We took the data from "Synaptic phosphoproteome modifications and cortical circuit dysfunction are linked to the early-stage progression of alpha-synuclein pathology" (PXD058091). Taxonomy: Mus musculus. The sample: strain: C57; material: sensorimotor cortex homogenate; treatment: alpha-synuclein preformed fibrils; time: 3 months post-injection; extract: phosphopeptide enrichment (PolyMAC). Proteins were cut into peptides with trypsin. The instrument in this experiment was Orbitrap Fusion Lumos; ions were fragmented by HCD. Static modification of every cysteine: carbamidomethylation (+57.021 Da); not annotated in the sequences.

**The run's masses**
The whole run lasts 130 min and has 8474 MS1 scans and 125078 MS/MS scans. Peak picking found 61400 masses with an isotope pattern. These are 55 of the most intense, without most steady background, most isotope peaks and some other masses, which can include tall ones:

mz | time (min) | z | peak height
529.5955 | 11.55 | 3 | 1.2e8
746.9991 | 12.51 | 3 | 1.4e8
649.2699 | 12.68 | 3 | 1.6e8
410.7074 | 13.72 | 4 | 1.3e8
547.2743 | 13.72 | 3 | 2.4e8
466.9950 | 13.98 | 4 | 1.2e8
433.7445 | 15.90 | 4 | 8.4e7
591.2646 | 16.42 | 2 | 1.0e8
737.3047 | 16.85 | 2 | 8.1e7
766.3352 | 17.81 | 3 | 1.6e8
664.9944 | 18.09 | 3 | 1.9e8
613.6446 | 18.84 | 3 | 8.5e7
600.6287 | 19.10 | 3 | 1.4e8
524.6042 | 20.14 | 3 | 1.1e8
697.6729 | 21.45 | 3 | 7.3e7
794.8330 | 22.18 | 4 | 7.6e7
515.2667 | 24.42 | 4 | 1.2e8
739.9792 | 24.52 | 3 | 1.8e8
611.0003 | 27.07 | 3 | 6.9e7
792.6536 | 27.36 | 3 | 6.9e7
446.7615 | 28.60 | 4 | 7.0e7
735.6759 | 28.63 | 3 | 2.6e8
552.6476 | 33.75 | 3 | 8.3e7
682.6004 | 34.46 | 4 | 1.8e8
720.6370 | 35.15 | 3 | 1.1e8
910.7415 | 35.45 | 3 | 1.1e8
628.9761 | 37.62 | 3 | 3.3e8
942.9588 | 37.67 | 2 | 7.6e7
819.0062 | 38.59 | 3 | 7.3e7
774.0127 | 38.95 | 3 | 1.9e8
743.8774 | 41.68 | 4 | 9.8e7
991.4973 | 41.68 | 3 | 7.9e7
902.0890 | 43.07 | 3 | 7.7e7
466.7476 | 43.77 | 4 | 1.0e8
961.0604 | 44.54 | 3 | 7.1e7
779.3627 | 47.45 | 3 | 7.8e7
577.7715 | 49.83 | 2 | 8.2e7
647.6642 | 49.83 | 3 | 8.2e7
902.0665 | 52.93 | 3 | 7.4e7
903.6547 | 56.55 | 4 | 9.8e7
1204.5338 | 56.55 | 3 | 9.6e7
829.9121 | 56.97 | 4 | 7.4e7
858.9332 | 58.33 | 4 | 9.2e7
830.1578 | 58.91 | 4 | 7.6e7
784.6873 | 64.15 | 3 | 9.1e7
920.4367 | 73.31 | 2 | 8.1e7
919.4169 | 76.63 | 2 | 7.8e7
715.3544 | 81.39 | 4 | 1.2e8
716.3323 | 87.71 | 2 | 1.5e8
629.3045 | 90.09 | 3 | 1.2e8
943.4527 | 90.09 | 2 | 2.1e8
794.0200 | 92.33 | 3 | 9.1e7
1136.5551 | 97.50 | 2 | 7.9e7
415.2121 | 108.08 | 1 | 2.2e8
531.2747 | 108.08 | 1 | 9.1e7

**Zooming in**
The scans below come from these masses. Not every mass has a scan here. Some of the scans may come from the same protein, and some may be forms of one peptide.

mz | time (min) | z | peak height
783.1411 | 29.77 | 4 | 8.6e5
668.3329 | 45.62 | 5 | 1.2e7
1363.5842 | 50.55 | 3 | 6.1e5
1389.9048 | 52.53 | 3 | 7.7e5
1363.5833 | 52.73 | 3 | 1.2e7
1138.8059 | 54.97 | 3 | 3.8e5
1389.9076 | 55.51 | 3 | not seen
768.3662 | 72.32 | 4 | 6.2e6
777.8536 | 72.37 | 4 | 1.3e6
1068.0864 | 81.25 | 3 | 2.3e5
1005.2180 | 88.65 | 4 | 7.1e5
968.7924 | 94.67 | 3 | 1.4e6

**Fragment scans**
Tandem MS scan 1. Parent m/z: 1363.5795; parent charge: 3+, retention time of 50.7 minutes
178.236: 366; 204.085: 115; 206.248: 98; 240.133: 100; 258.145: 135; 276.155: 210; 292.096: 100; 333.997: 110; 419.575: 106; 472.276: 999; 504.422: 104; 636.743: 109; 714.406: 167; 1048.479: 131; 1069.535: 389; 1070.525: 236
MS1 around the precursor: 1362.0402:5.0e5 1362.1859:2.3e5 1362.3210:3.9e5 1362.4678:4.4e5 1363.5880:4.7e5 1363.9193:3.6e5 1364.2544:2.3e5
Best match: ETEVSKGSAES(ph)PDEGITTTEGEGECEQTPEELEPVEK with an M+1 precursor [0.25]; alternatively ETEVSKGSAESPDEGITTTEGEGECEQT(ph)PEELEPVEK with an M+1 precursor [0.10]; alternatively ETEVS(ph)KGSAESPDEGITTTEGEGECEQTPEELEPVEK with an M+1 precursor [0.05]; alternatively ETEVSKGS(ph)AESPDEGITTTEGEGECEQTPEELEPVEK with an M+1 precursor [0.05]; alternatively anything else [0.55]
From: Microtubule-associated protein 1B (Map1b, P14873), if the peptide is right
Identified fragments (first sequence): [(276.16, "y2"), (472.28, "y4"), (714.41, "y6"), (1069.54, "y9"), (258.15, "y2-H2O")]

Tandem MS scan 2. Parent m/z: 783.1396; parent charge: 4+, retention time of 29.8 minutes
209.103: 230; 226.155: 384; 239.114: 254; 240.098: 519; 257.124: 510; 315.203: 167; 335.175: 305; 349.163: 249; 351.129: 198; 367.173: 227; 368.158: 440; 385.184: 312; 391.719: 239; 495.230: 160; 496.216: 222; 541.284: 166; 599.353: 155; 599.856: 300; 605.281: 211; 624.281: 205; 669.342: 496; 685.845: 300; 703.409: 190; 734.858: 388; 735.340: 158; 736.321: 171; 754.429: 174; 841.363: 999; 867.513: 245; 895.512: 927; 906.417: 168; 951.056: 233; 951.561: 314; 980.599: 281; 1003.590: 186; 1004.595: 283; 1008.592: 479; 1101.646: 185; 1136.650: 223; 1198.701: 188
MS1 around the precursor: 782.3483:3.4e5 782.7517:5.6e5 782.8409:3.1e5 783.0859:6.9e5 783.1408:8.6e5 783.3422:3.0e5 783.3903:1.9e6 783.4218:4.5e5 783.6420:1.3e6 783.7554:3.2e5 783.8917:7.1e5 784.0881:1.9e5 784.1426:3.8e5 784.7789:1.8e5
Best match: RQQQQLLIQQQQQQQQQQPQQNHMS [0.90]
From: Protein lin-7 homolog A (Lin7a, Q8JZS0)
Identified fragments: [(841.36, "y7"), (541.28, "b4"), (669.34, "b5"), (335.18, "b5 2+"), (391.72, "b6 2+"), (895.51, "b7"), (1008.59, "b8"), (1136.65, "b9"), (867.51, "a7"), (980.60, "a8"), (385.18, "int(QQQ)"), (605.28, "int(PQQNH)"), (736.32, "int(PQQNHM)")]

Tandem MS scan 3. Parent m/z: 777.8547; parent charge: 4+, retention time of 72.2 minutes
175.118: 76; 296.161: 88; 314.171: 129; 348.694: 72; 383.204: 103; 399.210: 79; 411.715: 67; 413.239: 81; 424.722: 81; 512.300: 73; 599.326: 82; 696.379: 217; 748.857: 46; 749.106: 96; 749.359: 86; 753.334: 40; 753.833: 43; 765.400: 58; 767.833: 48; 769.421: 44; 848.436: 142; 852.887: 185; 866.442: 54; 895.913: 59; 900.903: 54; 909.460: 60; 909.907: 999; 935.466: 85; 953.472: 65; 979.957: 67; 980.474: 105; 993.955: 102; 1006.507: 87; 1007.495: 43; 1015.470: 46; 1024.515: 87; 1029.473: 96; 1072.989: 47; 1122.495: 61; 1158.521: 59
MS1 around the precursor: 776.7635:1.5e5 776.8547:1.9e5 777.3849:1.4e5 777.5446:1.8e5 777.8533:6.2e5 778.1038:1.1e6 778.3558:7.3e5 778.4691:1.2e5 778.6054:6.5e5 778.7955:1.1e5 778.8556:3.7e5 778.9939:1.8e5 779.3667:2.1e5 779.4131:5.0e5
Best match: AT(ph)VVVEATEPEPSGSIGNPAASTS(ph)PSLSHR [0.45]; alternatively ATVVVEATEPEPS(ph)GSIGNPAASTS(ph)PSLSHR [0.15]; alternatively ATVVVEATEPEPSGS(ph)IGNPAASTS(ph)PSLSHR [0.15]; alternatively ATVVVEAT(ph)EPEPSGSIGNPAASTS(ph)PSLSHR [0.15]
From: Microtubule-associated protein 1B (Map1b, P14873)
Identified fragments (first sequence): [(175.12, "y1"), (399.21, "y3"), (512.30, "y4"), (599.33, "y5"), (696.38, "y6"), (348.69, "y6 2+"), (1122.50, "y10"), (753.33, "y22 3+"), (765.40, "y7-H3PO4"), (383.20, "y7-H3PO4 2+"), (866.44, "y8-H3PO4"), (953.47, "y9-H3PO4"), (1024.52, "y10-H3PO4")]

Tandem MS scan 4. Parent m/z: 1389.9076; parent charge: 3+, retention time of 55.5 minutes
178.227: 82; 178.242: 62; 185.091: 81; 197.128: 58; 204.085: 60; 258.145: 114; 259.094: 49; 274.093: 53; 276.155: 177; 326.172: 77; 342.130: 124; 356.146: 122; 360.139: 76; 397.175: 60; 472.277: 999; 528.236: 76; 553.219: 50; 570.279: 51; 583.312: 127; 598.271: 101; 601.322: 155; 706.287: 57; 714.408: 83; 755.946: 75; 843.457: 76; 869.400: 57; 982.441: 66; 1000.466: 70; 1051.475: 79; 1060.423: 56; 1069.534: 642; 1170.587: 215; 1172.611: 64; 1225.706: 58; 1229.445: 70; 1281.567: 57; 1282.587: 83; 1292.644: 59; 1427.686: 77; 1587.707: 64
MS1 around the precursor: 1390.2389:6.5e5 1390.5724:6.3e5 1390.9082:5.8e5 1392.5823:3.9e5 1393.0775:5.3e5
Best match: ETEVSKGS(ph)AES(ph)PDEGITTTEGEGECEQTPEELEPVEK [0.25]; alternatively ETEVS(ph)KGSAES(ph)PDEGITTTEGEGECEQTPEELEPVEK [0.25]; alternatively ETEVSKGSAES(ph)PDEGITTT(ph)EGEGECEQTPEELEPVEK [0.05]; alternatively ETEVSKGSAES(ph)PDEGIT(ph)TTEGEGECEQTPEELEPVEK [0.05]; alternatively anything else [0.40]
From: Microtubule-associated protein 1B (Map1b, P14873), if the peptide is right
Identified fragments (first sequence): [(276.16, "y2"), (472.28, "y4"), (601.32, "y5"), (714.41, "y6"), (843.46, "y7"), (1069.53, "y9"), (1170.59, "y10"), (1427.69, "y12"), (1587.71, "y13"), (1281.57, "y23 2+"), (360.14, "b3"), (258.15, "y2-H2O"), (583.31, "y5-H2O"), (342.13, "b3-H2O"), (528.24, "b5-H2O"), (1000.47, "b10-H3PO4"), (197.13, "int(PV)"), (259.09, "int(EE)"), (326.17, "int(EPV)"), (356.15, "int(PEE)"), (598.27, "int(PEELE)")]

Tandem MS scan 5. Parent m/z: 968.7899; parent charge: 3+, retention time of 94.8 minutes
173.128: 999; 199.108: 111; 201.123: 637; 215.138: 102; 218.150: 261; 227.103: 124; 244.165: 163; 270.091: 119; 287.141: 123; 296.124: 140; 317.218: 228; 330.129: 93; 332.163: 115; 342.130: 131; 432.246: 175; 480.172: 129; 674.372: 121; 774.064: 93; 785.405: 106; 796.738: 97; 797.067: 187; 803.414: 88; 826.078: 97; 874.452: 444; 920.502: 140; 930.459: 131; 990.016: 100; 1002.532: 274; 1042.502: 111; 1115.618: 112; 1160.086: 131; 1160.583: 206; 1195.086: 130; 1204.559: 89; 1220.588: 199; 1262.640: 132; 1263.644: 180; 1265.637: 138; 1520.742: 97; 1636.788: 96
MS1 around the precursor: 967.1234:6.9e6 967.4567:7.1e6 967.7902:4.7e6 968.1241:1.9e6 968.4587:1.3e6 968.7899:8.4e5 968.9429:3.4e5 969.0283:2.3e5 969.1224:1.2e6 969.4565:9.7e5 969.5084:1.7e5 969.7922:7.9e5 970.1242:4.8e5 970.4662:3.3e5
Best match: SLMSS(ph)PEDLTKDFEELKAEEIDVAK [0.75]; alternatively SLMS(ph)SPEDLTKDFEELKAEEIDVAK [0.15]
From: Microtubule-associated protein 1B (Map1b, P14873)
Identified fragments (first sequence): [(218.15, "y2"), (317.22, "y3"), (432.25, "y4"), (674.37, "y6"), (803.41, "y7"), (874.45, "y8"), (1160.09, "y20 2+"), (201.12, "b2"), (332.16, "b3"), (785.41, "y7-H2O"), (173.13, "a2"), (199.11, "int(PE-CO)"), (215.14, "int(LT)"), (227.10, "int(PE)"), (330.13, "int(AEE)"), (342.13, "int(PED)"), (1160.58, "y20 2+ 13C")]

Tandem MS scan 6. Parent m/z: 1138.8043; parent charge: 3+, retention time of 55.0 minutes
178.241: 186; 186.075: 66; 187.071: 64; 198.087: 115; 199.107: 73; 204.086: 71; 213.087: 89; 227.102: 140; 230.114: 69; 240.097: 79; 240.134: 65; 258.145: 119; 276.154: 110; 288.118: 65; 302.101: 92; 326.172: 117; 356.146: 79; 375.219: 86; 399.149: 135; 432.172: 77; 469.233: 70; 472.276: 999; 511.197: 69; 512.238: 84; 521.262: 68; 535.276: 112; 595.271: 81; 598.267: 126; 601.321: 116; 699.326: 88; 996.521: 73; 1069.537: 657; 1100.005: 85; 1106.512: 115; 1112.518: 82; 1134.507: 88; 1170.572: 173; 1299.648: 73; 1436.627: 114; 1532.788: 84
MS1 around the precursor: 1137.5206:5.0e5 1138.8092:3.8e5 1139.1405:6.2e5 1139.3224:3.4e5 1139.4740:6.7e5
Best match: GSAESPDEGIT(ph)TTEGEGECEQTPEELEPVEK [0.15]; alternatively GSAESPDEGITT(ph)TEGEGECEQTPEELEPVEK [0.15]; alternatively GSAESPDEGITTT(ph)EGEGECEQTPEELEPVEK [0.15]; alternatively GSAES(ph)PDEGITTTEGEGECEQTPEELEPVEK [0.10]; alternatively anything else [0.45]
From: Microtubule-associated protein 1B (Map1b, P14873), if the peptide is right
Identified fragments (first sequence): [(276.15, "y2"), (375.22, "y3"), (472.28, "y4"), (601.32, "y5"), (1069.54, "y9"), (535.28, "y9 2+"), (1170.57, "y10"), (432.17, "b5"), (258.15, "y2-H2O"), (198.09, "b3-H2O"), (187.07, "int(EG)"), (199.11, "int(TP)"), (213.09, "int(PD)"), (227.10, "int(PE)"), (230.11, "int(QT)"), (288.12, "int(SAE)"), (326.17, "int(EPV)"), (356.15, "int(PEE)"), (399.15, "int(PDEG)"), (598.27, "int(PEELE)")]

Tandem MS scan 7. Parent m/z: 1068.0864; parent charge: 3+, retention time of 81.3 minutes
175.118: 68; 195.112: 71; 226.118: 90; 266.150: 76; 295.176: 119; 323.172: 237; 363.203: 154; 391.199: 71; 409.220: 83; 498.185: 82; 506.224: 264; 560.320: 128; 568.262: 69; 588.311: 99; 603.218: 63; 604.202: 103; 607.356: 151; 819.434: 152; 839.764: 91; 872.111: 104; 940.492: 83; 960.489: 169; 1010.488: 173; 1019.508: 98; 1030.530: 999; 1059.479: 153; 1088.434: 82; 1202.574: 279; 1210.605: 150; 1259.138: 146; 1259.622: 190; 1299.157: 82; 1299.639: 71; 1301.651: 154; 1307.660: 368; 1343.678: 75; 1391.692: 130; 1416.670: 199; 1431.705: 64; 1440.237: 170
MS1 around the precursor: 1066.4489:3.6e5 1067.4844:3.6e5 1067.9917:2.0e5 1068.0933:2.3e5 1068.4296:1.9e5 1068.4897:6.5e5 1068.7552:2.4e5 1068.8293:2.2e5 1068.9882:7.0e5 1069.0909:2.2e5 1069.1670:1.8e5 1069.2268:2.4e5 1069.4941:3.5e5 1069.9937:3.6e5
Best match: (pyro)-QGVDDIEKFEDEGAGFEESS(ph)ETGDYEEK [0.20]; alternatively (pyro)-QGVDDIEKFEDEGAGFEES(ph)SETGDYEEK [0.20]; alternatively (pyro)-QGVDDIEKFEDEGAGFEESSET(ph)GDYEEK [0.15]; alternatively anything else [0.45]
From: Microtubule-associated protein 1B (Map1b, P14873), if the peptide is right
Identified fragments (first sequence): [(568.26, "y4"), (498.19, "b5"), (604.20, "y10-NH3 2+")]

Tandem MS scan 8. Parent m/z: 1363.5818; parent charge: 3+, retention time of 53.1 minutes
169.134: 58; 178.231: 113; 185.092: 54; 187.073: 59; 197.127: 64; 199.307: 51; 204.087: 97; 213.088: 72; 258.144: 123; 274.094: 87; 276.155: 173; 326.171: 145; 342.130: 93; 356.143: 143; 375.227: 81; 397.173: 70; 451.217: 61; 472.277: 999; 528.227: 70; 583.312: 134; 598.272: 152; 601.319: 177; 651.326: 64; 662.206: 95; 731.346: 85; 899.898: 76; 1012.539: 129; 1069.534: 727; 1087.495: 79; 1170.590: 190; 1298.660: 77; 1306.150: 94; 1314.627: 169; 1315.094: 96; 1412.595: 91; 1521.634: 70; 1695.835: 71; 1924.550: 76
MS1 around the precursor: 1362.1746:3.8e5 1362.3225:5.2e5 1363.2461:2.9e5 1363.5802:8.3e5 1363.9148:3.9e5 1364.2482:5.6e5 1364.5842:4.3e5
Best match: ETEVSKGSAES(ph)PDEGITTTEGEGECEQTPEELEPVEK with an M+1 precursor [0.45]; alternatively ETEVS(ph)KGSAESPDEGITTTEGEGECEQTPEELEPVEK with an M+1 precursor [0.15]; alternatively ETEVSKGS(ph)AESPDEGITTTEGEGECEQTPEELEPVEK with an M+1 precursor [0.10]; alternatively ET(ph)EVSKGSAESPDEGITTTEGEGECEQTPEELEPVEK with an M+1 precursor [0.05]; alternatively anything else [0.25]
From: Microtubule-associated protein 1B (Map1b, P14873), if the peptide is right
Identified fragments (first sequence): [(276.16, "y2"), (375.23, "y3"), (472.28, "y4"), (601.32, "y5"), (1069.53, "y9"), (1170.59, "y10"), (1298.66, "y11"), (731.35, "b7"), (258.14, "y2-H2O"), (583.31, "y5-H2O"), (213.09, "b2-H2O"), (342.13, "b3-H2O"), (528.23, "b5-H2O"), (1087.50, "b11-H3PO4"), (169.13, "int(PV-CO)"), (187.07, "int(EG)"), (197.13, "int(PV)"), (326.17, "int(EPV)"), (356.14, "int(PEE)"), (598.27, "int(PEELE)")]

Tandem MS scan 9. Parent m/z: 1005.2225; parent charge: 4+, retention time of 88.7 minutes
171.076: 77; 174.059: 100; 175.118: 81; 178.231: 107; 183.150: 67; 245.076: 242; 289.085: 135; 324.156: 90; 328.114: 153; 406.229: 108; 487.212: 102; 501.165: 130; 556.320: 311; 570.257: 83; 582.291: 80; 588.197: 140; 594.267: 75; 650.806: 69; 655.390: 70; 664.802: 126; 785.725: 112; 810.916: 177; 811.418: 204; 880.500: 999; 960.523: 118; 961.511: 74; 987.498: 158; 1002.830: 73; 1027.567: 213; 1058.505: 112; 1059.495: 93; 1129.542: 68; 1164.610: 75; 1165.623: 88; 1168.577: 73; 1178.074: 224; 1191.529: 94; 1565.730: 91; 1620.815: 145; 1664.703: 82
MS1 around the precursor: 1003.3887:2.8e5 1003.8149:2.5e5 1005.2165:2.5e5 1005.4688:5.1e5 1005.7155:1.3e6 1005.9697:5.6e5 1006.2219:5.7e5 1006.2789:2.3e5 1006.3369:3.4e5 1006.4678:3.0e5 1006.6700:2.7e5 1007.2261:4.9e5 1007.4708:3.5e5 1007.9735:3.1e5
Best match: (ac)-MDETS(ph)PLVSPERAQPPEYTFPSGSGAHFPQVPGGAVR [0.35]; alternatively (ac)-MDETSPLVS(ph)PERAQPPEYTFPSGSGAHFPQVPGGAVR [0.30]; alternatively (ac)-MDET(ph)SPLVSPERAQPPEYTFPSGSGAHFPQVPGGAVR [0.20]
From: Phosphatidylinositol 4-kinase type 2-alpha (Pi4k2a, Q2TBE6)
Identified fragments (first sequence): [(175.12, "y1"), (556.32, "y6"), (655.39, "y7"), (880.50, "y9"), (1027.57, "y10"), (1164.61, "y11"), (1620.82, "y17"), (810.92, "y17 2+"), (1129.54, "y22 2+"), (1178.07, "y23 2+"), (785.73, "y23 3+"), (174.06, "b1"), (289.09, "b2"), (501.17, "b4-H2O"), (588.20, "b5-H3PO4"), (1565.73, "b14-H3PO4"), (245.08, "int(DE)"), (324.16, "int(PPE)"), (811.42, "y17 2+ 13C"), (1165.62, "y11 13C")]

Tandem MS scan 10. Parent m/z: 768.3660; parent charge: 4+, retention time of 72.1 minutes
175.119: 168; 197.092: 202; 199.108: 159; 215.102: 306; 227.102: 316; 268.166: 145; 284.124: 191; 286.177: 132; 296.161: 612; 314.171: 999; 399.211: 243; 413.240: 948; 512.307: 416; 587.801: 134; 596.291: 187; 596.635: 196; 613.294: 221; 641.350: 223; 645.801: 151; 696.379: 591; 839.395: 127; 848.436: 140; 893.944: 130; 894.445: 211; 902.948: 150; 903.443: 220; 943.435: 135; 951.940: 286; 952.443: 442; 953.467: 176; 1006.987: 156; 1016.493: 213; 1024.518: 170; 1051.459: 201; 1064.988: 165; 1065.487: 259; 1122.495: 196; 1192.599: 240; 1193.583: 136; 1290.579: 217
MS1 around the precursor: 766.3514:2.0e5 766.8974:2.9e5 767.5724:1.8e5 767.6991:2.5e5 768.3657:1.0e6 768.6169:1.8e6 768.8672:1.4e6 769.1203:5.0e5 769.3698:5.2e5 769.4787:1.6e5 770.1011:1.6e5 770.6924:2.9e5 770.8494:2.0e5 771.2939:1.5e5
Best match: (ac)-ATVVVEATEPEPSGSIGNPAASTS(ph)PSLSHR [0.60]; alternatively (ac)-ATVVVEATEPEPSGSIGNPAAS(ph)TSPSLSHR [0.20]; alternatively (ac)-ATVVVEATEPEPSGSIGNPAAST(ph)SPSLSHR [0.10]
From: Microtubule-associated protein 1B (Map1b, P14873)
Identified fragments (first sequence): [(175.12, "y1"), (399.21, "y3"), (696.38, "y6"), (1051.46, "y9"), (1122.50, "y10"), (1290.58, "y12"), (645.80, "y12 2+"), (951.94, "y19 2+"), (1064.99, "y21 2+"), (215.10, "b2"), (314.17, "b3"), (413.24, "b4"), (512.31, "b5"), (641.35, "b6"), (1024.52, "y10-H3PO4"), (1192.60, "y12-H3PO4"), (902.95, "y19-H3PO4 2+"), (943.44, "y19-NH3 2+"), (197.09, "b2-H2O"), (296.16, "b3-H2O"), (286.18, "a3"), (199.11, "int(EP-CO)"), (227.10, "int(EP)"), (903.44, "y19-H3PO4 2+ 13C"), (952.44, "y19 2+ 13C"), (1065.49, "y21 2+ 13C")]

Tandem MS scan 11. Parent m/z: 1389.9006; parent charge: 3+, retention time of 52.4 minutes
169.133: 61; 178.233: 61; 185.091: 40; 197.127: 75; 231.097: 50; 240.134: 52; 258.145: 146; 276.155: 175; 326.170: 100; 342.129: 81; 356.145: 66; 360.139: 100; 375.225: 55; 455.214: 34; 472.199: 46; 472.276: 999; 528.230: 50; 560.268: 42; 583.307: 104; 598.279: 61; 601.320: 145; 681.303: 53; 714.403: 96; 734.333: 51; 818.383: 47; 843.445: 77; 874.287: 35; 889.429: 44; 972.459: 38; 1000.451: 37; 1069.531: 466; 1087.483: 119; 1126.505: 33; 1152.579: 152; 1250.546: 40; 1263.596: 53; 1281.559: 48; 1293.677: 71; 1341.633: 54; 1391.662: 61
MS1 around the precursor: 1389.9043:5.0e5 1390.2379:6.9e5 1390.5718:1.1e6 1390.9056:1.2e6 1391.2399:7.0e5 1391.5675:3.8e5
Best match: ETEVSKGSAES(ph)PDEGITTTEGEGECEQT(ph)PEELEPVEK [0.75]; alternatively anything else [0.25]
From: Microtubule-associated protein 1B (Map1b, P14873), if the peptide is right
Identified fragments: [(276.16, "y2"), (375.23, "y3"), (472.28, "y4"), (601.32, "y5"), (714.40, "y6"), (843.45, "y7"), (1069.53, "y9"), (1250.55, "y10"), (231.10, "b2"), (360.14, "b3"), (818.38, "b8"), (889.43, "b9"), (258.15, "y2-H2O"), (583.31, "y5-H2O"), (1152.58, "y10-H3PO4"), (681.30, "y11-NH3 2+"), (342.13, "b3-H2O"), (528.23, "b5-H2O"), (1000.45, "b10-H2O"), (1087.48, "b11-H3PO4"), (169.13, "int(PV-CO)"), (197.13, "int(PV)"), (326.17, "int(EPV)"), (356.15, "int(PEE)"), (455.21, "int(EPVE)")]

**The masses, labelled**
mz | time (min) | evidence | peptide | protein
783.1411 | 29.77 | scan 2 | RQQQQLLIQQQQQQQQQQPQQNHMS | Lin7a
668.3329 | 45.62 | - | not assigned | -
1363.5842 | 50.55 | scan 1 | ETEVSKGSAES(ph)PDEGITTTEGEGECEQTPEELEPVEK with an M+1 precursor (only a guess) | Map1b, if the peptide is right
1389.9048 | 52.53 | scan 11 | ETEVSKGSAES(ph)PDEGITTTEGEGECEQT(ph)PEELEPVEK (uncertain) | Map1b, if the peptide is right
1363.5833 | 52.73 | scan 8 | ETEVSKGSAES(ph)PDEGITTTEGEGECEQTPEELEPVEK with an M+1 precursor (only a guess) | Map1b, if the peptide is right
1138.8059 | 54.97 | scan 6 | GSAESPDEGIT(ph)TTEGEGECEQTPEELEPVEK (only a guess) | Map1b, if the peptide is right
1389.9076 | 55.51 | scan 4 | ETEVSKGS(ph)AES(ph)PDEGITTTEGEGECEQTPEELEPVEK (only a guess) | Map1b, if the peptide is right
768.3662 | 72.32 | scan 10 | (ac)-ATVVVEATEPEPSGSIGNPAASTS(ph)PSLSHR (site uncertain) | Map1b
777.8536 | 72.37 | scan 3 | AT(ph)VVVEATEPEPSGSIGNPAASTS(ph)PSLSHR (site uncertain) | Map1b
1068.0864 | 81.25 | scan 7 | (pyro)-QGVDDIEKFEDEGAGFEESS(ph)ETGDYEEK (only a guess) | Map1b, if the peptide is right
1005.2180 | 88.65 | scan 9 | (ac)-MDETS(ph)PLVSPERAQPPEYTFPSGSGAHFPQVPGGAVR (site uncertain) | Pi4k2a
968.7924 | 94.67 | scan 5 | SLMSS(ph)PEDLTKDFEELKAEEIDVAK (site uncertain) | Map1b

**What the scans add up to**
- Scans 3, 5 and 10: 2 peptides of Microtubule-associated protein 1B (Map1b, P14873). These scans cover residues 2-31 and 825-849 of its 2464 residues. Scans 1, 4, 6, 7, 8 and 11 may belong here too.